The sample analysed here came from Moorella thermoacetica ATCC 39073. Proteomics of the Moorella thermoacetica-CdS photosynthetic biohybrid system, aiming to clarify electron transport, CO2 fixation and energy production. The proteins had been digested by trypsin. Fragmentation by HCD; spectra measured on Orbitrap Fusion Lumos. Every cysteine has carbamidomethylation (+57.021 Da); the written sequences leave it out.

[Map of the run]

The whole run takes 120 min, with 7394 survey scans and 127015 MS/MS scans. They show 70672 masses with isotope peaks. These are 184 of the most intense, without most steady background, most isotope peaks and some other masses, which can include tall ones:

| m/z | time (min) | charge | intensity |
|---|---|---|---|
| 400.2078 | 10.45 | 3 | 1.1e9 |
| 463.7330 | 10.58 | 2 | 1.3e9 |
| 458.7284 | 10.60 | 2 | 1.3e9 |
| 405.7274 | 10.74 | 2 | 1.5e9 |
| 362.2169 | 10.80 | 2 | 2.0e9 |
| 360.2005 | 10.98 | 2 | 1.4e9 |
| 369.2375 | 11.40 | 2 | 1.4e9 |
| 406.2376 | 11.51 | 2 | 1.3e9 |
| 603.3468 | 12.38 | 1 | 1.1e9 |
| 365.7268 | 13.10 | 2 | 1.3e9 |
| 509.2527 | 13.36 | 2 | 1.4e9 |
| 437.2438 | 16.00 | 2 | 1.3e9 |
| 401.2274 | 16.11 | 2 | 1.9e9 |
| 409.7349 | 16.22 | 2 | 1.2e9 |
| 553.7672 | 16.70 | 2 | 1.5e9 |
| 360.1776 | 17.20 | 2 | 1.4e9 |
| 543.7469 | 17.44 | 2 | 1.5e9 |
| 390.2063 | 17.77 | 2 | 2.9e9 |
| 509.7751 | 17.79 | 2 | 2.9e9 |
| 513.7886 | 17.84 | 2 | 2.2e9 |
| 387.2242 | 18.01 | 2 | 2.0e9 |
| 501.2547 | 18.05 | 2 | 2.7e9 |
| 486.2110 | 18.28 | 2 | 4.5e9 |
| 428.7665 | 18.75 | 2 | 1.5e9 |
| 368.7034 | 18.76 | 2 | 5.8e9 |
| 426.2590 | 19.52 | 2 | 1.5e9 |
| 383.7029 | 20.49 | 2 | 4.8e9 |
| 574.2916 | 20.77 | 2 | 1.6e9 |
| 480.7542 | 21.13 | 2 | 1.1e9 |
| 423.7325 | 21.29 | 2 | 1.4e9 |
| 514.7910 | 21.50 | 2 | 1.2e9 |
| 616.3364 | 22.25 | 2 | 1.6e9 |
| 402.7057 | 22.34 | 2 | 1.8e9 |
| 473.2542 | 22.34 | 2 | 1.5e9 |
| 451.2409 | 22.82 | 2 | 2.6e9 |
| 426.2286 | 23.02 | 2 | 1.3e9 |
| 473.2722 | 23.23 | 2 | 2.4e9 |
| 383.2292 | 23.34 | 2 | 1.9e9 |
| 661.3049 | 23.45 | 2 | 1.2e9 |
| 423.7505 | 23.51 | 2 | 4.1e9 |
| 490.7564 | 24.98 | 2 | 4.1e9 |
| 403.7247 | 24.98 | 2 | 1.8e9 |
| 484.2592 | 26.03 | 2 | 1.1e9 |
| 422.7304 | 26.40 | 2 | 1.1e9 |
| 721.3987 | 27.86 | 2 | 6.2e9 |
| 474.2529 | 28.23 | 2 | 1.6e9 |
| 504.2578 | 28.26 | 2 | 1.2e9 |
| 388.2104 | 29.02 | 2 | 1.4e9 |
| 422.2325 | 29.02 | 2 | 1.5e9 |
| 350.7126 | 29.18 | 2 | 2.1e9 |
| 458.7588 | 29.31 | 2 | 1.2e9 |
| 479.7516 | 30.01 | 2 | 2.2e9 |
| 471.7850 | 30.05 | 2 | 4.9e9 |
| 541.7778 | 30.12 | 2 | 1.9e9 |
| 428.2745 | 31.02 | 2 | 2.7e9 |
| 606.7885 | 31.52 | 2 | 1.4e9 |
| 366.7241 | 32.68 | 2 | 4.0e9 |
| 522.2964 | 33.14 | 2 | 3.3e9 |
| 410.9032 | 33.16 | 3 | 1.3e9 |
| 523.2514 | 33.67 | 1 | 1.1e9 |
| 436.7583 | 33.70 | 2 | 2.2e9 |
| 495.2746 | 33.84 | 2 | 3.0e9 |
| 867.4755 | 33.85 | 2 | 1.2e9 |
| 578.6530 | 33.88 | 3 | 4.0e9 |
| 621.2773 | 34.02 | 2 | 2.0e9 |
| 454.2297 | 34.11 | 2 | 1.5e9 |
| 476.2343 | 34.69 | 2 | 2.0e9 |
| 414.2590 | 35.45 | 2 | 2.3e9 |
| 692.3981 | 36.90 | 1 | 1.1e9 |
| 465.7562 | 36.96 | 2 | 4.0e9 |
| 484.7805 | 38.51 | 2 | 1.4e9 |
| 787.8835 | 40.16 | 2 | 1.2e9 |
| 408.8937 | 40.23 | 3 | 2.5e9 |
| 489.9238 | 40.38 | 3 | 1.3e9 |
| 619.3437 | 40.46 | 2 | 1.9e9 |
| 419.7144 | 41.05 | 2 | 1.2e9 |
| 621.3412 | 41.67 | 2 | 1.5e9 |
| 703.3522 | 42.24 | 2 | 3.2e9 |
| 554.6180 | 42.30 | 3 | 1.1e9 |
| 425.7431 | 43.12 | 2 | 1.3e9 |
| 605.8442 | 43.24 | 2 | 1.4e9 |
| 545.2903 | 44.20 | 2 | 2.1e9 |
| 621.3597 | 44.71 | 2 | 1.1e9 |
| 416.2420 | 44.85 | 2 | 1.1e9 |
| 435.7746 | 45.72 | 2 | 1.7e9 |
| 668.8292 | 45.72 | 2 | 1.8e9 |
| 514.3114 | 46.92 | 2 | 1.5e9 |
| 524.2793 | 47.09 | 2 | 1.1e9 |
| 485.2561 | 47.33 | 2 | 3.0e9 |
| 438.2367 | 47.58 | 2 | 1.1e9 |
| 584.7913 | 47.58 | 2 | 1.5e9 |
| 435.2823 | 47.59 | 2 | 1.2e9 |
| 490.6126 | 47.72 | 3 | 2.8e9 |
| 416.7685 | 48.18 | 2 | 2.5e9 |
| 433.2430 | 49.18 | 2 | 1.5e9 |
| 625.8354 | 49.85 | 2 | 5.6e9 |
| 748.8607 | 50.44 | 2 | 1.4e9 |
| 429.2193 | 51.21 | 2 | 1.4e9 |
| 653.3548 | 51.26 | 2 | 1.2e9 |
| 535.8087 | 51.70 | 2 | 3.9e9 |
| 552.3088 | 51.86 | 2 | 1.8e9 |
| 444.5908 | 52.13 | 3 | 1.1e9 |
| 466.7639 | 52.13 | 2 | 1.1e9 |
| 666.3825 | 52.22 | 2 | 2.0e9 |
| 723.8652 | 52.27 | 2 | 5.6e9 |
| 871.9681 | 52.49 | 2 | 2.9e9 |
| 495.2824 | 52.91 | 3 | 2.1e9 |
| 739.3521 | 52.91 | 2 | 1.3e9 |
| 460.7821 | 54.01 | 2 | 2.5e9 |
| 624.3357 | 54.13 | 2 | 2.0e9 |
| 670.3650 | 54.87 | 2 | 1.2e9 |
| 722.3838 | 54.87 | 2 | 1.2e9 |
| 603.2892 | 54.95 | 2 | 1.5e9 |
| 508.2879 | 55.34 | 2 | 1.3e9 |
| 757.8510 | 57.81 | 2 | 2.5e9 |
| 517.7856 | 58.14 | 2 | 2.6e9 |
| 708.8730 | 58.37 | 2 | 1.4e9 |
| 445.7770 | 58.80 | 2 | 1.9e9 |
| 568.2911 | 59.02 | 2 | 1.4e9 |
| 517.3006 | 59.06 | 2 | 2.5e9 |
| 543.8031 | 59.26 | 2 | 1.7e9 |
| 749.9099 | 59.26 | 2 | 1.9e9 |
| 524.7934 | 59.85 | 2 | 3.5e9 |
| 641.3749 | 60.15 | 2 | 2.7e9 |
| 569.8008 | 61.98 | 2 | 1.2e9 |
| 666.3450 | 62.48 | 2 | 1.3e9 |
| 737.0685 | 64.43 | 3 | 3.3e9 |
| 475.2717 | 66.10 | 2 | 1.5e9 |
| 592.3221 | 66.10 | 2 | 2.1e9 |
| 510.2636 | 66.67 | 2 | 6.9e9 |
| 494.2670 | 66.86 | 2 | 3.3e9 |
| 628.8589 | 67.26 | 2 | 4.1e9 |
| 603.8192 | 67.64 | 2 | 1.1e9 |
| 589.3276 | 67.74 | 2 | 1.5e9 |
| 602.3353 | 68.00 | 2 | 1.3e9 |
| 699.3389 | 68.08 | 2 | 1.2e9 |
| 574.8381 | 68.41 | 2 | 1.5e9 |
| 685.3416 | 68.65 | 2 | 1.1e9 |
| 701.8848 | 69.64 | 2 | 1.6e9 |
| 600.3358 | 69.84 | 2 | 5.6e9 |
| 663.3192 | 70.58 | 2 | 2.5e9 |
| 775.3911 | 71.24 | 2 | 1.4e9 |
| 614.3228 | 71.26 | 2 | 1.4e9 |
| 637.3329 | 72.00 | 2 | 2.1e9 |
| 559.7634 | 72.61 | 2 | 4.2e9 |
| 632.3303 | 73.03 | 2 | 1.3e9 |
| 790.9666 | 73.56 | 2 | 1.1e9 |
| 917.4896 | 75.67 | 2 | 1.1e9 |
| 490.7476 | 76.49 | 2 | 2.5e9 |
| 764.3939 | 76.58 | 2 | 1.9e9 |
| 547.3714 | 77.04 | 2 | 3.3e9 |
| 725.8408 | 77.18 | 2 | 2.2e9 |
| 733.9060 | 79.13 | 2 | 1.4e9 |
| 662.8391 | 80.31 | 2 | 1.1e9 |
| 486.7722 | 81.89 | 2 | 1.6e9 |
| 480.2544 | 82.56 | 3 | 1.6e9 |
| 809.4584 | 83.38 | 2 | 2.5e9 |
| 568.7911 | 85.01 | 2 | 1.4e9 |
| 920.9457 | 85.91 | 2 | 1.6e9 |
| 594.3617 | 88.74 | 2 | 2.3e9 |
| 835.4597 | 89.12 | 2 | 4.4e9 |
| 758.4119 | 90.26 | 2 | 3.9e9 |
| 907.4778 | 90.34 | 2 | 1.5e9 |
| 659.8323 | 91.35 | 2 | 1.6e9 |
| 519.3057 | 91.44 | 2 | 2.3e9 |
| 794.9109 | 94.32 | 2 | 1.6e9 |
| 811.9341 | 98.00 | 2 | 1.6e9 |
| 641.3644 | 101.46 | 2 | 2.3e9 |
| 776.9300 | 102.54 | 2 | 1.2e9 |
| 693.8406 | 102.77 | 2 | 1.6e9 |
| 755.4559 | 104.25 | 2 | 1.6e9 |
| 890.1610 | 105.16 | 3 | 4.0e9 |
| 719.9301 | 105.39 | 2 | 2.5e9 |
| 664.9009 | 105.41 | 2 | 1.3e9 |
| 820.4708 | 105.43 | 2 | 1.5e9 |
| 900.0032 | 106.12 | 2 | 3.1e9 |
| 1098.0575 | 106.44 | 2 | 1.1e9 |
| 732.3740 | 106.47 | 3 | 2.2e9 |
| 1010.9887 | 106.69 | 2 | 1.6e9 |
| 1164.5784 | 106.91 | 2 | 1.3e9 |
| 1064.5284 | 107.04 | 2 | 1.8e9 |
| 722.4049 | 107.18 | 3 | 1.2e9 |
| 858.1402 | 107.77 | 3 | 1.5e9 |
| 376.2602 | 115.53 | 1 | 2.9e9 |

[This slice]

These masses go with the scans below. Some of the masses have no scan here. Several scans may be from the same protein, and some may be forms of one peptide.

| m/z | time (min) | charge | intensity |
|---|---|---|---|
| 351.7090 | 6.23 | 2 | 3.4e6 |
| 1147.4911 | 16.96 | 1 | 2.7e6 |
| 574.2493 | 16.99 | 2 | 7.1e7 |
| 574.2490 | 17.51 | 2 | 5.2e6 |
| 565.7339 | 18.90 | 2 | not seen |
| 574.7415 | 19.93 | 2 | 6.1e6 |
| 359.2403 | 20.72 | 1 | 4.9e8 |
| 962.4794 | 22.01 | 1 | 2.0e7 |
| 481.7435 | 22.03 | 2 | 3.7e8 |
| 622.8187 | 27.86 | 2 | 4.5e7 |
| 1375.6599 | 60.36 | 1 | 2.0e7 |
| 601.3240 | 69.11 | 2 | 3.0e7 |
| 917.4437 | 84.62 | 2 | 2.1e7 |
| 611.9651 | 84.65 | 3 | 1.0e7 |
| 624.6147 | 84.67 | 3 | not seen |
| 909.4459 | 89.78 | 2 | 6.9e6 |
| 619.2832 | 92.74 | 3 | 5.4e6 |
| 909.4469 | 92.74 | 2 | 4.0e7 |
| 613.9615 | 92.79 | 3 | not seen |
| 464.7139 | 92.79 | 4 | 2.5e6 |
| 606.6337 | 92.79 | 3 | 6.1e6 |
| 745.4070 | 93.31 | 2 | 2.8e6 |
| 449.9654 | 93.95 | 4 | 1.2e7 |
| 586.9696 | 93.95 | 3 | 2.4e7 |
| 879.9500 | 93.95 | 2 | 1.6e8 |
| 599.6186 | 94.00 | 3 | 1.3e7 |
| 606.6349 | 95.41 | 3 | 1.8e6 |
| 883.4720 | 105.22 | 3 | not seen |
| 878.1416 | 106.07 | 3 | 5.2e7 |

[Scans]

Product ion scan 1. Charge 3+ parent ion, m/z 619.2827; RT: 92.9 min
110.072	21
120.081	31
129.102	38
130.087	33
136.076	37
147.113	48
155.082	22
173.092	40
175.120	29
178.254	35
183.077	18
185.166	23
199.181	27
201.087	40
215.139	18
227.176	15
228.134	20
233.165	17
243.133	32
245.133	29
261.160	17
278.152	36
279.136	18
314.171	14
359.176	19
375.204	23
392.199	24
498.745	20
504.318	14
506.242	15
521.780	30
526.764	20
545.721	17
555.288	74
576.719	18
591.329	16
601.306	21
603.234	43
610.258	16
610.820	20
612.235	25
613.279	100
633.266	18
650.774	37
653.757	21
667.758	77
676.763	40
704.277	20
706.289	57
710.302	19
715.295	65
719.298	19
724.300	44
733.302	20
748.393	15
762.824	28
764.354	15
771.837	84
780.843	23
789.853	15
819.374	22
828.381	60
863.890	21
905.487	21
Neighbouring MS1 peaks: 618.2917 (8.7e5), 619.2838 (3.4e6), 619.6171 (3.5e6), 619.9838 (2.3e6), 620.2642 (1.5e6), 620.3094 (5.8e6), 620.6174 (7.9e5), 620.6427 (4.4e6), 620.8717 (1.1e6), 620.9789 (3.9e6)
Fragment ions:
147.11 y1
278.15 y2
504.32 y4
748.39 y6
650.77 y12²⁺
715.30 y13²⁺
771.84 y14²⁺
828.38 y15²⁺
863.89 y16²⁺
201.09 b2
314.17 b3
129.10 y1-H2O
130.09 y1-NH3
706.29 y13-H2O²⁺
762.82 y14-H2O²⁺
819.37 y15-H2O²⁺
183.08 b2-H2O
173.09 a2
613.28 parent-H2O³⁺
ID: EALIEAAAEGDDELLMK, carrying a calcium ion in place of two protons (+37.947 Da) at an undetermined site
ID confidence: fairly high, 90%
Other candidates: n/a
From: Elongation factor G (Moth_1142, Q2RJD3)

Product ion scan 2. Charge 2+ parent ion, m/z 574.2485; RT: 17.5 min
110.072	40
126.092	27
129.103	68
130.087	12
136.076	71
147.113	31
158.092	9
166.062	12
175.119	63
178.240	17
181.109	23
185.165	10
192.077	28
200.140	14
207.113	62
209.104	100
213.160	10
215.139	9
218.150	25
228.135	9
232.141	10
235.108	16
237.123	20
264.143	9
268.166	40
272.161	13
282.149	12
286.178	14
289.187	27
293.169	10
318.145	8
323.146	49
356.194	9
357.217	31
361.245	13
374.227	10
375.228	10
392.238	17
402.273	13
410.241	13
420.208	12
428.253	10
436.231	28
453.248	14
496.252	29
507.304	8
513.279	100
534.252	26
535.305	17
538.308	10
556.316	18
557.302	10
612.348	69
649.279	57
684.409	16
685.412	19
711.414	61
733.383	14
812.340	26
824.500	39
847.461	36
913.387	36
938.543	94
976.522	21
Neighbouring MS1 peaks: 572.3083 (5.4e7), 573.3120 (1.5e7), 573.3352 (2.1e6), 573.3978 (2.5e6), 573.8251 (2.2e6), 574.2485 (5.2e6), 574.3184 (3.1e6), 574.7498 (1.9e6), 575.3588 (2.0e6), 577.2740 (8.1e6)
Fragment ions:
147.11 y1
420.21 y4
534.25 y5
649.28 y6
812.34 y7
913.39 y8
235.11 b2
129.10 y1-H2O
130.09 y1-NH3
318.15 b3-H2O
207.11 a2
136.08 immonium Y
ID: AYTYDNGSEK
ID confidence: high, 99%
Other candidates: n/a
From: Elongation factor G (Moth_1142, Q2RJD3)
Apparently also in the isolation window: AHNLVVPPSGR [z=2] - y1 175.12, b2 209.10, y2 232.14, b3 323.15, b4 436.23, y5 513.28, y6 612.35, y7 711.41, y8 824.50, y9 938.54

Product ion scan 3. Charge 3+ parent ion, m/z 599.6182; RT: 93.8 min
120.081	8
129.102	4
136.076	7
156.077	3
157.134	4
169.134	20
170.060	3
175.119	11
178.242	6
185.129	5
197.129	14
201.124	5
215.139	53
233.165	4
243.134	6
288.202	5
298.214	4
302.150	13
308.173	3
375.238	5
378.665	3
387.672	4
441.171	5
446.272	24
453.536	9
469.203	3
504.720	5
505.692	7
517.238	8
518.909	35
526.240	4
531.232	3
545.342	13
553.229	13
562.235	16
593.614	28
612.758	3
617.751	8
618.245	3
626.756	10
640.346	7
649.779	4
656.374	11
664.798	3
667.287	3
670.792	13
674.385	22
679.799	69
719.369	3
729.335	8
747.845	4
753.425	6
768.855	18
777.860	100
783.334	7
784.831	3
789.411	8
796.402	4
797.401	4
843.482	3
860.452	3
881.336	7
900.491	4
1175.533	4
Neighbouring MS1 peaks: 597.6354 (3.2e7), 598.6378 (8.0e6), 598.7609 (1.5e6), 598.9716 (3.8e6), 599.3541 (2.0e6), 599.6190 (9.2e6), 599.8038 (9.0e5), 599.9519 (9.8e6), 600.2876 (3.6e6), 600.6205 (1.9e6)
Fragment ions:
175.12 y1
288.20 y2
375.24 y3
446.27 y4
545.34 y5
674.39 y6
789.41 y7
860.45 y8
679.80 y12²⁺
729.34 y13²⁺
777.86 y14²⁺
518.91 y14³⁺
243.13 b2
656.37 y6-H2O
670.79 y12-H2O²⁺
768.86 y14-H2O²⁺
215.14 a2
593.61 parent-H2O³⁺
169.13 internal PV-CO
197.13 internal PV
201.12 internal SL
136.08 immonium Y
ID: EIPVPAEYADEVASLR plus a calcium ion in place of two protons (+37.947 Da), site not determined
ID confidence: fairly high, 90%
Other candidates: n/a
From: Elongation factor G (Moth_1142, Q2RJD3)

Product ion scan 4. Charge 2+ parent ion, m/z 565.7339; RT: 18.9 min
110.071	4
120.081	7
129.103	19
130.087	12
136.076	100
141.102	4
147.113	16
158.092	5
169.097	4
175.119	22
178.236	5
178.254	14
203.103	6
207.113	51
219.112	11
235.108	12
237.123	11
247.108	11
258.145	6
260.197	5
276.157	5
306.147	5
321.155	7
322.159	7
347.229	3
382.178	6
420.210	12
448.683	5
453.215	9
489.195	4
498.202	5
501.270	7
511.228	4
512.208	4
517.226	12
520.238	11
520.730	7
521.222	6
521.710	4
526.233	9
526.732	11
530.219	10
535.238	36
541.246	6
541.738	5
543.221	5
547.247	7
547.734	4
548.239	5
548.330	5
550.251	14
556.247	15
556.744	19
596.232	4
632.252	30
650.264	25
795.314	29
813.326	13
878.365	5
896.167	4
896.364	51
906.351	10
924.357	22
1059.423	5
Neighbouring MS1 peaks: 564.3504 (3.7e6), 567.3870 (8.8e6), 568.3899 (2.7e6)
Relative to scan 2, this peptide measures about 17.03 Da lighter. Shared peaks include scan 2's b2, y1 and y4. Shifted by that mass: that scan's y5 to 517.23, y6 to 632.25, y7 to 795.31, y8 to 896.36.
Fragment ions:
147.11 y1
276.16 y2
420.21 y4
517.23 y5
632.25 y6
795.31 y7
896.36 y8
448.68 y8²⁺
1059.42 y9
530.22 y9²⁺
235.11 b2
129.10 y1-H2O
130.09 y1-NH3
258.15 y2-H2O
878.37 y8-H2O
521.71 y9-NH3²⁺
596.23 b5-H2O
207.11 a2
136.08 immonium Y
ID: AYTYDN(-nh3)GSEK
ID confidence: medium, 75%
Other candidates: n/a
From: Elongation factor G (Moth_1142, Q2RJD3), if the peptide is right

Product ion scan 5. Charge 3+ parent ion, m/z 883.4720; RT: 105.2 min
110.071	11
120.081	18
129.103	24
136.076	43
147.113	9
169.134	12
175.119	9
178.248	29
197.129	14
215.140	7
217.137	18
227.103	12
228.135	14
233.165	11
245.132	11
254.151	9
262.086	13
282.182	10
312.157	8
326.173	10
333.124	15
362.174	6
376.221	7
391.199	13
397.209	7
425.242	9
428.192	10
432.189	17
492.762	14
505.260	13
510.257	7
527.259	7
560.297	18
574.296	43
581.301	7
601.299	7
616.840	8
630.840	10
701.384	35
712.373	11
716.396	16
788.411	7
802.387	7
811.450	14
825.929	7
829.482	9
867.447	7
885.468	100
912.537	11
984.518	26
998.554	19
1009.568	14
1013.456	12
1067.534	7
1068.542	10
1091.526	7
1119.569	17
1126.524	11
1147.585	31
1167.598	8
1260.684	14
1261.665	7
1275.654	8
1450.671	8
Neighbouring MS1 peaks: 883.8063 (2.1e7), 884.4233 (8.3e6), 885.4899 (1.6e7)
Fragment ions:
147.11 y1
376.22 y4
505.26 y5
701.38 y7
788.41 y8
885.47 y9
998.55 y10
581.30 y11²⁺
1275.65 y12
262.09 b2
333.12 b3
432.19 b4
560.30 b5
984.52 b9
492.76 b9²⁺
1147.59 b10
574.30 b10²⁺
1260.68 b11
630.84 b11²⁺
825.93 b14²⁺
129.10 y1-H2O
867.45 y9-H2O
169.13 internal PV-CO
197.13 internal PV
228.14 internal IN
326.17 internal PVE
391.20 internal INY
397.21 internal PVEA
425.24 internal PVLD
510.26 internal PSPVE
136.08 immonium Y
ID: NM(ox)AVKPVLDYIINYLPSPVEATGK
ID confidence: high, 99%
Other candidates: n/a
From: Elongation factor G (Moth_1142, Q2RJD3)

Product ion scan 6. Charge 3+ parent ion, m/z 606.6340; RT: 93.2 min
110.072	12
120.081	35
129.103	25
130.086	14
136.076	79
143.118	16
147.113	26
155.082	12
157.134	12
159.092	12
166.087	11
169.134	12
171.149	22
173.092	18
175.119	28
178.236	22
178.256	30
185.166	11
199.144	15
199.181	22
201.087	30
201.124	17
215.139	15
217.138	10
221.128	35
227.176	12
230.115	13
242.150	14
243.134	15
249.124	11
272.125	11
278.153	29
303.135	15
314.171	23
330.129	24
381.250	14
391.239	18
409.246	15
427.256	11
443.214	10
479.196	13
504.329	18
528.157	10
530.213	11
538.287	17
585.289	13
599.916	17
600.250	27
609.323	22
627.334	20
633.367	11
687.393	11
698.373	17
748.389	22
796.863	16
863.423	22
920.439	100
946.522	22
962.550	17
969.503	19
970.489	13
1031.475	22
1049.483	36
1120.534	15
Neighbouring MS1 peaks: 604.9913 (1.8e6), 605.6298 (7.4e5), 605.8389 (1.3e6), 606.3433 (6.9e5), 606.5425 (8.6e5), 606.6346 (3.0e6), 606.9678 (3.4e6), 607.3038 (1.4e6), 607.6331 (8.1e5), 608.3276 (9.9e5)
Compared with scan 1, this peptide measures about 37.95 Da lighter. The peaks in common include scan 1's b2, b3, y1, y2, y4 and y6.
Fragment ions:
147.11 y1
278.15 y2
391.24 y3
504.33 y4
633.37 y5
748.39 y6
863.42 y7
920.44 y8
1049.48 y9
1120.53 y10
201.09 b2
314.17 b3
427.26 b4
627.33 b6
698.37 b7
129.10 y1-H2O
130.09 y1-NH3
1031.48 y9-H2O
409.25 b4-H2O
538.29 b5-H2O
609.32 b6-H2O
173.09 a2
272.13 internal EAA
ID: EALIEAAAEGDDELLMK
ID confidence: high, 99%
Other candidates: n/a
From: Elongation factor G (Moth_1142, Q2RJD3)

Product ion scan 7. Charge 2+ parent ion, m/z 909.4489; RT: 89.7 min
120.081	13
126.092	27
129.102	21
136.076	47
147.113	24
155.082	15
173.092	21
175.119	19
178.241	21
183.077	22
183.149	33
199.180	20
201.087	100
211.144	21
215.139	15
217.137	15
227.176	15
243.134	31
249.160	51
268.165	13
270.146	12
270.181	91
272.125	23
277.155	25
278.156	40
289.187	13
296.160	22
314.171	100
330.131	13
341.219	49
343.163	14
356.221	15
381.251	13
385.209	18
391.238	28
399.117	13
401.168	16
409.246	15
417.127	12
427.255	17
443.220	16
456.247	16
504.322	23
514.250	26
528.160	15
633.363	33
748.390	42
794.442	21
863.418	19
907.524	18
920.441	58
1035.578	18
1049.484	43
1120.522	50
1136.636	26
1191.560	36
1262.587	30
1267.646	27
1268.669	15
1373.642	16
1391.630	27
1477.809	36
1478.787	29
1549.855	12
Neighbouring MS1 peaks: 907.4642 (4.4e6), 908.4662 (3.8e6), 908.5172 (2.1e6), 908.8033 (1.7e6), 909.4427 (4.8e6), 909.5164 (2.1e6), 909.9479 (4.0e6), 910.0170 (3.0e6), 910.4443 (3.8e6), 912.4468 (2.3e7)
The same neutral mass as scan 6, in a different charge state, but 4 min earlier. The peaks in common include that scan's y3, y4, y5, y6, y7, y8, y9 and y10.
Fragment ions:
147.11 y1
278.16 y2
391.24 y3
504.32 y4
633.36 y5
748.39 y6
863.42 y7
920.44 y8
1049.48 y9
1120.52 y10
1191.56 y11
1262.59 y12
1391.63 y13
201.09 b2
314.17 b3
427.26 b4
129.10 y1-H2O
183.08 b2-H2O
296.16 b3-H2O
409.25 b4-H2O
173.09 a2
199.18 internal LI-CO
215.14 internal IE-CO
227.18 internal LI
243.13 internal IE
272.13 internal EAA
343.16 internal EAAA
356.22 internal LIE
385.21 internal IEAA
417.13 internal EGDD
ID: EALIEAAAEGDDELLMK
ID confidence: high, 99%
Other candidates: n/a
From: Elongation factor G (Moth_1142, Q2RJD3)

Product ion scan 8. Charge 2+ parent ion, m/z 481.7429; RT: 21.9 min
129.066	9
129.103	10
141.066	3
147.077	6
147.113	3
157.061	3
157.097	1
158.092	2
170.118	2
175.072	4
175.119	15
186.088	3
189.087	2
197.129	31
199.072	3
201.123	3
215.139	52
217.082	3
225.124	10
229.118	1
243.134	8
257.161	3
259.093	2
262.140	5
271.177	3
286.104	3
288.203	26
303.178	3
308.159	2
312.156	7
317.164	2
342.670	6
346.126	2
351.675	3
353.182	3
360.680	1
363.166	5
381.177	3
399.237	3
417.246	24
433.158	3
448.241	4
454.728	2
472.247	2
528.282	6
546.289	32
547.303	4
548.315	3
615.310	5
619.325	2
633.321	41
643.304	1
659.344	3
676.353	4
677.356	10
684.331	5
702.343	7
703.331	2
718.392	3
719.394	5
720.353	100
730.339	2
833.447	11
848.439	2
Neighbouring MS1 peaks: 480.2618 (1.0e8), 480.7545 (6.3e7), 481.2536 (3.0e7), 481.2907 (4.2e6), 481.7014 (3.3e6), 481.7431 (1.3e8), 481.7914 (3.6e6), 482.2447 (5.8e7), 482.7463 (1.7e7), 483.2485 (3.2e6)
Fragment ions:
175.12 y1
288.20 y2
417.25 y3
546.29 y4
633.32 y5
317.16 y5²⁺
720.35 y6
360.68 y6²⁺
243.13 b2
158.09 y1-NH3
271.18 y2-NH3
399.24 y3-H2O
528.28 y4-H2O
615.31 y5-H2O
308.16 y5-H2O²⁺
702.34 y6-H2O
703.33 y6-NH3
351.68 y6-H2O²⁺
225.12 b2-H2O
312.16 b3-H2O
215.14 a2
147.08 internal SS-CO
157.06 internal SS-H2O
175.07 internal SS
189.09 internal SE-CO
199.07 internal SE-H2O
201.12 internal LS
217.08 internal SE
259.09 internal EE
346.13 internal SEE
433.16 internal SSEE
ID: ELSSEEIR
ID confidence: high, 99%
Other candidates: n/a
From: Elongation factor G (Moth_1142, Q2RJD3)

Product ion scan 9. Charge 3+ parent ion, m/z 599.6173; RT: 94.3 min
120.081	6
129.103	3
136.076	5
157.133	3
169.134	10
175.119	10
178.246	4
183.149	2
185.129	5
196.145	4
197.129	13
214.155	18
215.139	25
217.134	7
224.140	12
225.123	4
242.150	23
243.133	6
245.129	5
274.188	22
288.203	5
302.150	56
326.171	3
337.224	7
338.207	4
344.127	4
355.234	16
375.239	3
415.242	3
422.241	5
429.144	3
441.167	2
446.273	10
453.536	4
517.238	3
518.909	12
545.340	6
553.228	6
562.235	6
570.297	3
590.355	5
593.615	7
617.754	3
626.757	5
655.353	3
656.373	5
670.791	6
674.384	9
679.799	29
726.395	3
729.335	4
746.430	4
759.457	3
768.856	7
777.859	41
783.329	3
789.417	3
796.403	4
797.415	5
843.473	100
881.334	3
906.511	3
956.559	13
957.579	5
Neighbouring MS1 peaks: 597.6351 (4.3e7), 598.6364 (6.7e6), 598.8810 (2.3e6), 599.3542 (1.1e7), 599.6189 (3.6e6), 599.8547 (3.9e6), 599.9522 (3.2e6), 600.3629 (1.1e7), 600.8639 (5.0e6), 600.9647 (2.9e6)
Same precursor as scan 3 and at about the same time. Shared peaks include scan 3's y4, y5, y6, y7, y12²⁺, y13²⁺, y14²⁺ and y14³⁺.
Fragment ions:
175.12 y1
288.20 y2
375.24 y3
446.27 y4
545.34 y5
674.38 y6
789.42 y7
679.80 y12²⁺
729.34 y13²⁺
777.86 y14²⁺
518.91 y14³⁺
243.13 b2
656.37 y6-H2O
670.79 y12-H2O²⁺
768.86 y14-H2O²⁺
225.12 b2-H2O
215.14 a2
593.62 parent-H2O³⁺
136.08 immonium Y
ID: EIPVPAEYADEVASLR + a calcium ion in place of two protons (+37.947 Da) (site open)
ID confidence: fairly high, 90%
Other candidates: n/a
From: Elongation factor G (Moth_1142, Q2RJD3)

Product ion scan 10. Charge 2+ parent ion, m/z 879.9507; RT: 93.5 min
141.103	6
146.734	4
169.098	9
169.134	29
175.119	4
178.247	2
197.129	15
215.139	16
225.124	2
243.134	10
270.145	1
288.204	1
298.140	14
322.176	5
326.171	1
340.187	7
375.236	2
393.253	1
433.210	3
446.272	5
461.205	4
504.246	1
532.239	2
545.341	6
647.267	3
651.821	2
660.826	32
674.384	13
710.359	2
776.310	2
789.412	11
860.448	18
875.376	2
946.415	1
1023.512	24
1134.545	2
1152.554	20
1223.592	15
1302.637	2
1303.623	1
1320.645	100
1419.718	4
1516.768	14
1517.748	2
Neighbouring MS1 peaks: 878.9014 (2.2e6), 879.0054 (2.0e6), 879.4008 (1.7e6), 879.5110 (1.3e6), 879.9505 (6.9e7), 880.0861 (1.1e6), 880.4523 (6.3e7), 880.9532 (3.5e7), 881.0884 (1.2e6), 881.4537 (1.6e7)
Against scan 9, the neutral mass is about 37.94 Da lighter. The peaks in common include scan 9's b2, y1, y2, y3, y4, y5, y6 and y7. Moved by the same mass, divided by the ion's charge: scan 9's y12²⁺ to 660.83, y13²⁺ to 710.36.
Fragment ions:
175.12 y1
288.20 y2
375.24 y3
446.27 y4
545.34 y5
674.38 y6
789.41 y7
860.45 y8
1023.51 y9
1152.55 y10
1223.59 y11
1320.65 y12
660.83 y12²⁺
1419.72 y13
710.36 y13²⁺
1516.77 y14
243.13 b2
340.19 b3
1134.55 y10-H2O
1302.64 y12-H2O
1303.62 y12-NH3
651.82 y12-H2O²⁺
225.12 b2-H2O
322.18 b3-H2O
215.14 a2
141.10 internal PA-CO
169.10 internal PA
169.13 internal PV-CO
197.13 internal PV
298.14 internal PAE
461.21 internal PAEY
532.24 internal PAEYA
647.27 internal PAEYAD
ID: EIPVPAEYADEVASLR
ID confidence: high, 99%
Other candidates: n/a
From: Elongation factor G (Moth_1142, Q2RJD3)

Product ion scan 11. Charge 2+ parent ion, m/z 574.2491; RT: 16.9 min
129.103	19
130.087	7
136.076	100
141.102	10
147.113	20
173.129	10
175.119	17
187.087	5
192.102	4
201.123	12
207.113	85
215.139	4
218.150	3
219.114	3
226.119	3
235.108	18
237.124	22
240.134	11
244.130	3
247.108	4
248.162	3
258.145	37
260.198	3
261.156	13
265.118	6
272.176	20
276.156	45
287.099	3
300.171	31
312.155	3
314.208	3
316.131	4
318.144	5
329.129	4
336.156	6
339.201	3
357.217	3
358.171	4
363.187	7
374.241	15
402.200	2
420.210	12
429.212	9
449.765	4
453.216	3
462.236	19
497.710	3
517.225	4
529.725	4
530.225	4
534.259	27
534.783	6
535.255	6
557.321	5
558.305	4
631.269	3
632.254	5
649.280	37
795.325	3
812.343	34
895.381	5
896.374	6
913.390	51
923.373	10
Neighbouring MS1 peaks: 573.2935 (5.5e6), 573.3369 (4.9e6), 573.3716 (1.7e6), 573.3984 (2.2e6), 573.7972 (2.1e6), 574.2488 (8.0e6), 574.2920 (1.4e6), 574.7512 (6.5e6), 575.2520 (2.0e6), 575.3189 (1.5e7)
The same precursor as scan 2. The peaks in common include that scan's b2, y1, y4, y6, y7 and y8.
Fragment ions:
147.11 y1
276.16 y2
363.19 y3
420.21 y4
649.28 y6
812.34 y7
913.39 y8
235.11 b2
336.16 b3
129.10 y1-H2O
130.09 y1-NH3
258.15 y2-H2O
402.20 y4-H2O
517.23 y5-NH3
631.27 y6-H2O
632.25 y6-NH3
895.38 y8-H2O
529.73 y9-H2O²⁺
318.14 b3-H2O
207.11 a2
237.12 internal YT-CO
247.11 internal YT-H2O
265.12 internal YT
287.10 internal DNG
136.08 immonium Y
530.23 y9-H2O²⁺ M+1
ID: AYTYDNGSEK
ID confidence: high, 99%
Other candidates: n/a
From: Elongation factor G (Moth_1142, Q2RJD3)

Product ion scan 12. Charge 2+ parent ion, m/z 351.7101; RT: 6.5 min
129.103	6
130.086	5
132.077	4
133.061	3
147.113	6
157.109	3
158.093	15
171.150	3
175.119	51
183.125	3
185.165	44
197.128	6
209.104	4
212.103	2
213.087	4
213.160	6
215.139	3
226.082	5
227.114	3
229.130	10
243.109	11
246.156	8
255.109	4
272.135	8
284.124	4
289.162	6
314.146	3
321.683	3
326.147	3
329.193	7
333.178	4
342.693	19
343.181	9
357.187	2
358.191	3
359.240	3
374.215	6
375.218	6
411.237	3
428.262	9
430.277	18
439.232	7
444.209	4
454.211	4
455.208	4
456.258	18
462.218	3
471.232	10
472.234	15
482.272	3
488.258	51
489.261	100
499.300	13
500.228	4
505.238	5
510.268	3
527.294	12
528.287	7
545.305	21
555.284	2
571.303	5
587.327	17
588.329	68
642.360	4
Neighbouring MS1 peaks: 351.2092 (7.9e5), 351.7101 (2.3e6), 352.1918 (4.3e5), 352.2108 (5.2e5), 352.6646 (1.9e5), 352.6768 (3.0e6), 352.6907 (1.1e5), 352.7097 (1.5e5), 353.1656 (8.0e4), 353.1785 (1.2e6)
Fragment ions: none
ID: no reliable match

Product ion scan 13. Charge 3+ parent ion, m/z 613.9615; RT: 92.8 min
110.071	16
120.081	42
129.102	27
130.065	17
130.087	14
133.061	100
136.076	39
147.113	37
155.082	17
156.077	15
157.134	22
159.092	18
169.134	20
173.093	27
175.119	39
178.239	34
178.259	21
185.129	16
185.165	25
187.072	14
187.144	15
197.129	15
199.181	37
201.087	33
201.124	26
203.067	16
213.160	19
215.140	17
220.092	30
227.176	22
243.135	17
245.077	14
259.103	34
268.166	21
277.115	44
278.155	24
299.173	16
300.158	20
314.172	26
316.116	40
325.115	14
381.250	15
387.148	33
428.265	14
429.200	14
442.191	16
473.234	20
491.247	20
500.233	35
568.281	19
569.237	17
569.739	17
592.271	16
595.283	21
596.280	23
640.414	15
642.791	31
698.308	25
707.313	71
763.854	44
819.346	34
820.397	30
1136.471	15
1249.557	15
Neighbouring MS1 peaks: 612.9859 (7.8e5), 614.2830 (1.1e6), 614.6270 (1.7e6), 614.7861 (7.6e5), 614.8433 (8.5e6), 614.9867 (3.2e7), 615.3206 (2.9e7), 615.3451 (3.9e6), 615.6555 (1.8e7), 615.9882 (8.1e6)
Fragment ions:
147.11 y1
278.16 y2
642.79 y12²⁺
707.31 y13²⁺
763.85 y14²⁺
820.40 y15²⁺
201.09 b2
314.17 b3
129.10 y1-H2O
130.09 y1-NH3
698.31 y13-H2O²⁺
173.09 a2
ID: EALIEAAAEGDDELLMK with a sodium ion in place of a proton (+21.982 Da) (unlocalised)
ID confidence: low, 40%
Other candidates: n/a
From: Elongation factor G (Moth_1142, Q2RJD3), if the peptide is right

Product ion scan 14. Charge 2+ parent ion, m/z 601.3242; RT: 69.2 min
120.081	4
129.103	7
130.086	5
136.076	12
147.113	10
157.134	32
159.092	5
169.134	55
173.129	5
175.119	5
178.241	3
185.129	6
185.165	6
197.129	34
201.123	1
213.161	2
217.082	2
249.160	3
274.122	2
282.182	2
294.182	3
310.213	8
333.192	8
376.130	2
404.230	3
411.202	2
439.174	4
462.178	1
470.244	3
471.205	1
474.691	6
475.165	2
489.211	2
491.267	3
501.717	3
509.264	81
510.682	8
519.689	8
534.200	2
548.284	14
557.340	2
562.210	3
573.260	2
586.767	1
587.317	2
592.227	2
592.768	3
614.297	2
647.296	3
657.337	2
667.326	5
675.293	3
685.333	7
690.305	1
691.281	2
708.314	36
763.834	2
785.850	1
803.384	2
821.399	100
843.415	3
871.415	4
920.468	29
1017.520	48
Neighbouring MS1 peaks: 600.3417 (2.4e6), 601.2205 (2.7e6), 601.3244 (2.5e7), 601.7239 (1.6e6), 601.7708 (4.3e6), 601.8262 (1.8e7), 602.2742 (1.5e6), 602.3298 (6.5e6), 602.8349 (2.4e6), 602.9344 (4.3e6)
Fragment ions:
147.11 y1
333.19 y2
404.23 y3
491.27 y4
548.28 y5
708.31 y6
821.40 y7
411.20 y7²⁺
920.47 y8
1017.52 y9
509.26 y9²⁺
185.13 b2
282.18 b3
129.10 y1-H2O
130.09 y1-NH3
690.31 y6-H2O
803.38 y7-H2O
157.13 a2
169.13 internal PV-CO
185.17 internal VL-CO
197.13 internal PV
213.16 internal VL
274.12 internal LC
310.21 internal IPV
376.13 internal CGSA
470.24 internal PVLC
614.30 internal PVLCGS
159.09 immonium W
ID: AIPVLCGSAWK
ID confidence: high, 99%
Other candidates: n/a
From: Elongation factor G (Moth_1142, Q2RJD3)

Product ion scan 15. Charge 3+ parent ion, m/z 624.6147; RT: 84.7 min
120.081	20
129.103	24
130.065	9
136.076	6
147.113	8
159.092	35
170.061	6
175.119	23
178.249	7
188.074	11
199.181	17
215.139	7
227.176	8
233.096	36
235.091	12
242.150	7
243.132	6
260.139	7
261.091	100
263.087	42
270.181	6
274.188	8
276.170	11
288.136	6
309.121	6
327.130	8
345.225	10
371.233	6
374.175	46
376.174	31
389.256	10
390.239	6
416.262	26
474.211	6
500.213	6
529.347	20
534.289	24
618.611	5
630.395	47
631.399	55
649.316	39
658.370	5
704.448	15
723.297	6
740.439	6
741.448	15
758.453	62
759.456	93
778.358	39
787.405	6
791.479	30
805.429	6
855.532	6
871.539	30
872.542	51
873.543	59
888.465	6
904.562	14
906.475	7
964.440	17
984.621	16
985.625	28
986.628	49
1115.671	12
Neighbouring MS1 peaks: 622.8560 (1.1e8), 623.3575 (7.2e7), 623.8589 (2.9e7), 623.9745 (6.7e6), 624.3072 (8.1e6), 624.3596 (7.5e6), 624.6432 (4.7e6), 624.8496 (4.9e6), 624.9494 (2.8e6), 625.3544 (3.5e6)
Fragment ions: none
ID: no peptide assigned

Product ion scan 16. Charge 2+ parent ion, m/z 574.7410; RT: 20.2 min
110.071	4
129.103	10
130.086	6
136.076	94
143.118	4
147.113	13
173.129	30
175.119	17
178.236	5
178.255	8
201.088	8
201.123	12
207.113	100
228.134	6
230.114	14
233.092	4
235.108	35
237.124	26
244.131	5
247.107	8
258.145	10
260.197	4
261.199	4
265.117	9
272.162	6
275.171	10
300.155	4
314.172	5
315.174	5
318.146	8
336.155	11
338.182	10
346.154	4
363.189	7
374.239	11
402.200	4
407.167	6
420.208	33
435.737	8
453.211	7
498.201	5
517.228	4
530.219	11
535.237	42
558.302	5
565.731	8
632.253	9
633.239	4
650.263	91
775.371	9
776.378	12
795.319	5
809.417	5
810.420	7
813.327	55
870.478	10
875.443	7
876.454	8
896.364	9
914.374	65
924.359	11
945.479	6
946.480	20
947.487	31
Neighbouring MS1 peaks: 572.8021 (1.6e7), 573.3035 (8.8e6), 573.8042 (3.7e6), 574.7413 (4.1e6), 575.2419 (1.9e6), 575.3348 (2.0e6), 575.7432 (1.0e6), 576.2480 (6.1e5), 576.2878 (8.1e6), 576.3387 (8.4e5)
Compared with scan 11, the neutral mass is about 0.98 Da heavier. Shared peaks include scan 11's b2, b3, y1, y3 and y4. Moved by the same mass: scan 11's y6 to 650.26, y7 to 813.33, y8 to 914.37.
Fragment ions:
147.11 y1
363.19 y3
420.21 y4
535.24 y5
650.26 y6
813.33 y7
407.17 y7²⁺
914.37 y8
235.11 b2
336.16 b3
129.10 y1-H2O
130.09 y1-NH3
258.15 y2-H2O
402.20 y4-H2O
517.23 y5-H2O
632.25 y6-H2O
633.24 y6-NH3
795.32 y7-H2O
896.36 y8-H2O
530.22 y9-H2O²⁺
318.15 b3-H2O
207.11 a2
565.73 parent-H2O²⁺
237.12 internal YT-CO
247.11 internal YT-H2O
265.12 internal YT
136.08 immonium Y
ID: AYTYDN(deam)GSEK
ID confidence: high, 99%
Other candidates: n/a
From: Elongation factor G (Moth_1142, Q2RJD3)

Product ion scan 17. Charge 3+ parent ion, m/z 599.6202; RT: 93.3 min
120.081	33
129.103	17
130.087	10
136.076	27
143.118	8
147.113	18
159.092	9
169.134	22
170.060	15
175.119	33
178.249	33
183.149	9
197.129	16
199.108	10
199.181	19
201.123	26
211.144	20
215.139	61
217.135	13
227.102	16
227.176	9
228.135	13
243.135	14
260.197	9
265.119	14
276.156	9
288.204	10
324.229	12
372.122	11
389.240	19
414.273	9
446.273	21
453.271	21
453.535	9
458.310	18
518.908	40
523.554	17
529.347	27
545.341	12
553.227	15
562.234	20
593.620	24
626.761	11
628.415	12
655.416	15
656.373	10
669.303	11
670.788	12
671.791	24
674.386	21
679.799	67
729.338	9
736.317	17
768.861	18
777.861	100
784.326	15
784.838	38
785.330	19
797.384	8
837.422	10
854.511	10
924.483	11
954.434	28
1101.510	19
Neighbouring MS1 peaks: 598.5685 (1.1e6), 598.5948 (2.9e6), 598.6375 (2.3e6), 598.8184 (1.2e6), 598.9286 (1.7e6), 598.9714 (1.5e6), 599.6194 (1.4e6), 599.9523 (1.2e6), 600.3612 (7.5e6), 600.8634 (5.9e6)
Compared with scan 10, this peptide measures about 37.95 Da heavier. Recurring here: that scan's b2, y1, y2, y4, y5 and y6. Moved by the same mass, divided by the ion's charge: scan 10's y12²⁺ to 679.80, y13²⁺ to 729.34.
Fragment ions:
175.12 y1
288.20 y2
446.27 y4
545.34 y5
674.39 y6
679.80 y12²⁺
729.34 y13²⁺
777.86 y14²⁺
243.14 b2
656.37 y6-H2O
670.79 y12-H2O²⁺
768.86 y14-H2O²⁺
215.14 a2
593.62 parent-H2O³⁺
136.08 immonium Y
ID: EIPVPAEYADEVASLR plus a potassium ion in place of a proton (+37.956 Da), site not determined
ID confidence: fairly high, 90%
Other candidates: n/a
From: Elongation factor G (Moth_1142, Q2RJD3)

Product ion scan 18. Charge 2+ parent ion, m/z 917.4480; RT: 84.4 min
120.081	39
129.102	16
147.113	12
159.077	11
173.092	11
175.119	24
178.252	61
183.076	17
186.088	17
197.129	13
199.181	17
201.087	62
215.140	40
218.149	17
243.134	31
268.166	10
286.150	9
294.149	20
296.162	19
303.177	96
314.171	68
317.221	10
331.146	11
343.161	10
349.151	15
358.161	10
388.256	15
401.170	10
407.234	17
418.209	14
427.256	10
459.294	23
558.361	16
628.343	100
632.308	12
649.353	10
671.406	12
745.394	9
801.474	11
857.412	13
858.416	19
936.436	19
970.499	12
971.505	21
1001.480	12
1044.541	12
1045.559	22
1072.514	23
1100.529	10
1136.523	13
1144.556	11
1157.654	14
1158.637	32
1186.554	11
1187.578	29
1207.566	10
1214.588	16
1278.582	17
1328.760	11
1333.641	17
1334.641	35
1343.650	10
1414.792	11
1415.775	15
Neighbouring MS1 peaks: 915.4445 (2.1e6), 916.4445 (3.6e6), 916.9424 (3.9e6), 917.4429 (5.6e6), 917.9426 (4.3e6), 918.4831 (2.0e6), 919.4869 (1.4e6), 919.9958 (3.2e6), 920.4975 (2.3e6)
Compared with scan 7, the neutral mass is about 16.00 Da heavier. Shared peaks include that scan's b2, b3, b4 and y1. Shifted by that mass: that scan's y2 to 294.15, y3 to 407.23, y8 to 936.44, y10 to 1136.52, y12 to 1278.58.
Fragment ions:
147.11 y1
294.15 y2
407.23 y3
936.44 y8
1136.52 y10
1278.58 y12
201.09 b2
314.17 b3
427.26 b4
129.10 y1-H2O
1001.48 y9-CH4SO
1072.51 y10-CH4SO
1214.59 y12-CH4SO
183.08 b2-H2O
296.16 b3-H2O
173.09 a2
343.16 internal EAAA
358.16 internal DEL
ID: EALIEAAAEGDDELLM(ox)K
ID confidence: high, 99%
Other candidates: n/a
From: Elongation factor G (Moth_1142, Q2RJD3)
Apparently also in the isolation window: ELANAFSELNDPIDQR [z=2] - y1 175.12, b2 243.13, y2 303.18, y3 418.21, y5 628.34, y7 857.41, y8 970.50, y11 1333.64

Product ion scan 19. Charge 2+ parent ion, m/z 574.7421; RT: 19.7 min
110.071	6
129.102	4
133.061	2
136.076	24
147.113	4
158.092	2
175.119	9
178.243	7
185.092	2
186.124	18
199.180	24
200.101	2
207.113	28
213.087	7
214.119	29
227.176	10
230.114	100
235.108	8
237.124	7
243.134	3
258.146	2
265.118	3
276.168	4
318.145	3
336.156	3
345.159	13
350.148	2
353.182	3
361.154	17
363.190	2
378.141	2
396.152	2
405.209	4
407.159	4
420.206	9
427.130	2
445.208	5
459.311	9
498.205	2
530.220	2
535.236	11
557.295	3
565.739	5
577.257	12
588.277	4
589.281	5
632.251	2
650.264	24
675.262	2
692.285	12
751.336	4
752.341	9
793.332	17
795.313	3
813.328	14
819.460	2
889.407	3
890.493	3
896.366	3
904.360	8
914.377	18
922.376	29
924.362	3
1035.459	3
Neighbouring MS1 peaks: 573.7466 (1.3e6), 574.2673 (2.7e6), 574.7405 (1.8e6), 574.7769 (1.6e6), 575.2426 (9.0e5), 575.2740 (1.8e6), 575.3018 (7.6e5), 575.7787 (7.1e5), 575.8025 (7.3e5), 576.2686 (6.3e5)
Same precursor as scan 16 and at about the same time. Recurring here: scan 16's b3, y1, y3, y4, y5, y6, y7 and y8.
Fragment ions:
147.11 y1
363.19 y3
420.21 y4
535.24 y5
650.26 y6
813.33 y7
914.38 y8
235.11 b2
336.16 b3
129.10 y1-H2O
258.15 y2-H2O
632.25 y6-H2O
795.31 y7-H2O
896.37 y8-H2O
530.22 y9-H2O²⁺
318.15 b3-H2O
207.11 a2
565.74 parent-H2O²⁺
136.08 immonium Y
ID: AYTYDN(deam)GSEK
ID confidence: high, 99%
Other candidates: n/a
From: Elongation factor G (Moth_1142, Q2RJD3)

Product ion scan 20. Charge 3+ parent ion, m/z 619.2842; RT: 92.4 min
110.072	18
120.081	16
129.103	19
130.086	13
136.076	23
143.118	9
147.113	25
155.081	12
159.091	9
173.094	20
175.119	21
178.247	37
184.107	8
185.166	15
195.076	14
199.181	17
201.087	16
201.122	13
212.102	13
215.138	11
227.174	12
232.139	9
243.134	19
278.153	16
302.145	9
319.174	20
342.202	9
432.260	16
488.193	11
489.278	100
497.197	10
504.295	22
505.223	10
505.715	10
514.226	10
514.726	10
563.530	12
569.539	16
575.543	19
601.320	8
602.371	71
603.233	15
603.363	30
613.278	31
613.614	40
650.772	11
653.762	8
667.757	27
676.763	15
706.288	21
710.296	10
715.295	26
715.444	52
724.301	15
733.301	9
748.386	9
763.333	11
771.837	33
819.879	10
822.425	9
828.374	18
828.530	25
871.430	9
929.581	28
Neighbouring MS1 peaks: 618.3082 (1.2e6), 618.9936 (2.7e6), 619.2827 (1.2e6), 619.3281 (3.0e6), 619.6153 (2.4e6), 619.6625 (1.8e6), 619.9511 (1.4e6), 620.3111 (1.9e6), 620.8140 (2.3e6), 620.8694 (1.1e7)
Fragment ions:
147.11 y1
278.15 y2
748.39 y6
650.77 y12²⁺
715.30 y13²⁺
771.84 y14²⁺
828.37 y15²⁺
201.09 b2
129.10 y1-H2O
130.09 y1-NH3
706.29 y13-H2O²⁺
763.33 y14-NH3²⁺
819.88 y15-NH3²⁺
173.09 a2
613.28 parent-H2O³⁺
613.61 parent-NH3³⁺
ID: EALIEAAAEGDDELLMK, carrying a potassium ion in place of a proton (+37.956 Da) at an undetermined site
ID confidence: low, 40%
Other candidates: n/a
From: Elongation factor G (Moth_1142, Q2RJD3), if the peptide is right

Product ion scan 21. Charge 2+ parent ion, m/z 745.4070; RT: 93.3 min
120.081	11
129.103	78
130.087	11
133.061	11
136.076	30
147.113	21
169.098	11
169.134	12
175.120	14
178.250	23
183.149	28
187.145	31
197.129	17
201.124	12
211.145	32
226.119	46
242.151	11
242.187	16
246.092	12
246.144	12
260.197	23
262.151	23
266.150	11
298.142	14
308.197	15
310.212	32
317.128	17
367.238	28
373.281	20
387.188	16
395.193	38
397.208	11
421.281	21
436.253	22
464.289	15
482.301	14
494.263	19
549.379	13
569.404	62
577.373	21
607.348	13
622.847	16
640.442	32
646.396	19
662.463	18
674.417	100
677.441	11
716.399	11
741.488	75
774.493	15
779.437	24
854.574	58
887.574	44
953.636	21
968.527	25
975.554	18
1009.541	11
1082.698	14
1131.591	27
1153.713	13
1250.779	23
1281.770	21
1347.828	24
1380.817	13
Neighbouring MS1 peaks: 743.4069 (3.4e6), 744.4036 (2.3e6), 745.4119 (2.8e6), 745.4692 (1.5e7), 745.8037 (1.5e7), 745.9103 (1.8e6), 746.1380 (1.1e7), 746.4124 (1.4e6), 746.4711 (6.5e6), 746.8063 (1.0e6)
Fragment ions:
133.06 y1
246.14 y2
246.09 b2
317.13 b3
968.53 b9
1131.59 b10
622.85 b11²⁺
136.08 immonium Y
ID: NMAVKPVLDYIIN
ID confidence: low, 60%
Other candidates: n/a
From: Elongation factor G (Moth_1142, Q2RJD3), if the peptide is right

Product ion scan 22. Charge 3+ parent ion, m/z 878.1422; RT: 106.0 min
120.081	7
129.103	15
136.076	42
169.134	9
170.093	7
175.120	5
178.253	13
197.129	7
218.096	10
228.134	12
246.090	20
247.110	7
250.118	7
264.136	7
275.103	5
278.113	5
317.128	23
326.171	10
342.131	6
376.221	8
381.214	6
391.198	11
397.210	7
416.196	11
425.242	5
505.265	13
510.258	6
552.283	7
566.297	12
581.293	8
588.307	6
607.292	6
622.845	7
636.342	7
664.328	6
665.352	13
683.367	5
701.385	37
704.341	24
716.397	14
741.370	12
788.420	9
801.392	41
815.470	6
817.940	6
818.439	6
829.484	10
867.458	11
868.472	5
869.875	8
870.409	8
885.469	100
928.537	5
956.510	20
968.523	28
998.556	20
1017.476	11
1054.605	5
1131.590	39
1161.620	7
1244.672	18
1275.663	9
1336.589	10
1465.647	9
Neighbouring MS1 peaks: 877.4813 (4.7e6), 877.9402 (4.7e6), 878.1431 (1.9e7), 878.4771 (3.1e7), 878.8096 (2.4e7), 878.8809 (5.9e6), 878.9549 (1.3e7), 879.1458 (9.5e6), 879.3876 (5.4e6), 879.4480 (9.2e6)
Compared with scan 5, this peptide measures about 15.99 Da lighter. The peaks in common include scan 5's y4, y5, y7, y8, y9, y10 and y12. Shifted by that mass: that scan's b2 to 246.09, b3 to 317.13, b4 to 416.20, b9 to 968.52, b10 to 1131.59.
Fragment ions:
376.22 y4
505.27 y5
701.39 y7
788.42 y8
885.47 y9
998.56 y10
1161.62 y11
1275.66 y12
246.09 b2
317.13 b3
416.20 b4
968.52 b9
1131.59 b10
566.30 b10²⁺
1244.67 b11
622.85 b11²⁺
817.94 b14²⁺
129.10 y1-H2O
683.37 y7-H2O
867.46 y9-H2O
264.14 b5-NH3²⁺
218.10 a2
169.13 internal PV-CO
197.13 internal PV
228.13 internal IN
250.12 internal NY-CO
278.11 internal NY
326.17 internal PVE
381.21 internal PSPV
391.20 internal INY
397.21 internal PVEA
425.24 internal PVLD
510.26 internal PSPVE
581.29 internal PSPVEA
588.31 internal PVLDY
136.08 immonium Y
818.44 b14²⁺ M+1
ID: NMAVKPVLDYIINYLPSPVEATGK
ID confidence: high, 99%
Other candidates: n/a
From: Elongation factor G (Moth_1142, Q2RJD3)
Apparently also in the isolation window: QYEGFDFEGFFQSR [z=2] - y1 175.12, y6 741.37, y7 870.41, y8 1017.48, y12 1465.65

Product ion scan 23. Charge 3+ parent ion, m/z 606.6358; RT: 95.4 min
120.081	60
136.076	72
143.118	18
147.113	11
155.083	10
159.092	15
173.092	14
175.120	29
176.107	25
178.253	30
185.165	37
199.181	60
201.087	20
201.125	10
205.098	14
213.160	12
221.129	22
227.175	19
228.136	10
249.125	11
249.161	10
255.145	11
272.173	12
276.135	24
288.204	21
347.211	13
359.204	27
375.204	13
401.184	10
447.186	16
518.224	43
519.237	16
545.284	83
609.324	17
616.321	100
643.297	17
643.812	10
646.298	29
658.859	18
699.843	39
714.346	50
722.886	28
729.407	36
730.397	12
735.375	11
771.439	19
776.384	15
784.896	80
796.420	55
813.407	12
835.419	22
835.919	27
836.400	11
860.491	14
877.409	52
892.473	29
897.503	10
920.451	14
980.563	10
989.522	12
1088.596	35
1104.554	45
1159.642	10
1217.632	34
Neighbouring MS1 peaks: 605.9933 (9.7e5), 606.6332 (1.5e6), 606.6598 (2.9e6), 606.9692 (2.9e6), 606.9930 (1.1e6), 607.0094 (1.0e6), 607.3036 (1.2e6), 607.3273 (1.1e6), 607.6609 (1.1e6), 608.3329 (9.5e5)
Same neutral mass as scan 7, at another charge, but 6 min later. Shared peaks include that scan's b2, y1 and y8.
Fragment ions:
147.11 y1
920.45 y8
201.09 b2
835.92 y16-H2O²⁺
836.40 y16-NH3²⁺
609.32 b6-H2O
173.09 a2
ID: EALIEAAAEGDDELLMK
ID confidence: low, 60%
Other candidates: n/a
From: Elongation factor G (Moth_1142, Q2RJD3), if the peptide is right

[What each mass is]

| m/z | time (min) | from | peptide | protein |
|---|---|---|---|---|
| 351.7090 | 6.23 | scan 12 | unassigned | - |
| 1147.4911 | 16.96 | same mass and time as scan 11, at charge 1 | AYTYDNGSEK | Elongation factor G (Q2RJD3) |
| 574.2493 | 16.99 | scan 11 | AYTYDNGSEK | Elongation factor G (Q2RJD3) |
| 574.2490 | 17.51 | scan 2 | AYTYDNGSEK | Elongation factor G (Q2RJD3) |
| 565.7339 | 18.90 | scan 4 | AYTYDN(-nh3)GSEK (uncertain) | Elongation factor G (Q2RJD3), if the peptide is right |
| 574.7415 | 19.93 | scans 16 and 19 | AYTYDN(deam)GSEK | Elongation factor G (Q2RJD3) |
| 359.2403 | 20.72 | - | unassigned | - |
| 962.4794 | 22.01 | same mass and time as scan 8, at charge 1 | ELSSEEIR | Elongation factor G (Q2RJD3) |
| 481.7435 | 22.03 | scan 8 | ELSSEEIR | Elongation factor G (Q2RJD3) |
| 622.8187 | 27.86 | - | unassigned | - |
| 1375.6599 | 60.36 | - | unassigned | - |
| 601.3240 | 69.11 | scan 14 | AIPVLCGSAWK | Elongation factor G (Q2RJD3) |
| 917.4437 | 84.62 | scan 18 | EALIEAAAEGDDELLM(ox)K | Elongation factor G (Q2RJD3) |
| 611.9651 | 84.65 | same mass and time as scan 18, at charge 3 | EALIEAAAEGDDELLM(ox)K | Elongation factor G (Q2RJD3) |
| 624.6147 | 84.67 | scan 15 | unassigned | - |
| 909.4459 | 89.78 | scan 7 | EALIEAAAEGDDELLMK | Elongation factor G (Q2RJD3) |
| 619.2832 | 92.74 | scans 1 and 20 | EALIEAAAEGDDELLMK with a calcium ion in place of two protons (+37.947 Da); the site is not settled | Elongation factor G (Q2RJD3) |
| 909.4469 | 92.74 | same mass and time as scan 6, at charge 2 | EALIEAAAEGDDELLMK | Elongation factor G (Q2RJD3) |
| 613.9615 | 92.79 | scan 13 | EALIEAAAEGDDELLMK with a sodium ion in place of a proton (+21.982 Da) (unlocalised) (only a guess) | Elongation factor G (Q2RJD3), if the peptide is right |
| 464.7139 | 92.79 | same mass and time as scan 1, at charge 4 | EALIEAAAEGDDELLMK and a calcium ion in place of two protons (+37.947 Da), position not fixed by the fragments | Elongation factor G (Q2RJD3) |
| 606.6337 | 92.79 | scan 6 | EALIEAAAEGDDELLMK | Elongation factor G (Q2RJD3) |
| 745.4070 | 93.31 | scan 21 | NMAVKPVLDYIIN (uncertain) | Elongation factor G (Q2RJD3), if the peptide is right |
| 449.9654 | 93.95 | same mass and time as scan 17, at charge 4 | EIPVPAEYADEVASLR and a potassium ion in place of a proton (+37.956 Da), position not fixed by the fragments | Elongation factor G (Q2RJD3) |
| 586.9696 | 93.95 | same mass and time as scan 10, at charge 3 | EIPVPAEYADEVASLR | Elongation factor G (Q2RJD3) |
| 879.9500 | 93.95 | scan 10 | EIPVPAEYADEVASLR | Elongation factor G (Q2RJD3) |
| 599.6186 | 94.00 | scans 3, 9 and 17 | EIPVPAEYADEVASLR + a calcium ion in place of two protons (+37.947 Da) (site open) | Elongation factor G (Q2RJD3) |
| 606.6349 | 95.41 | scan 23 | EALIEAAAEGDDELLMK (uncertain) | Elongation factor G (Q2RJD3), if the peptide is right |
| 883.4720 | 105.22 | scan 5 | NM(ox)AVKPVLDYIINYLPSPVEATGK | Elongation factor G (Q2RJD3) |
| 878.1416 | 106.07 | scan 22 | NMAVKPVLDYIINYLPSPVEATGK | Elongation factor G (Q2RJD3) |

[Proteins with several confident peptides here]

- Scans 1, 2, 3, 5, 6, 7, 8, 9, 10, 11, 14, 16, 17, 18, 19 and 22: 6 peptides of Elongation factor G (Moth_1142, Q2RJD3). These scans cover residues 182-224, 230-237 and 249-283 of its 680 residues. Scans 4, 13, 20, 21 and 23 may belong here too.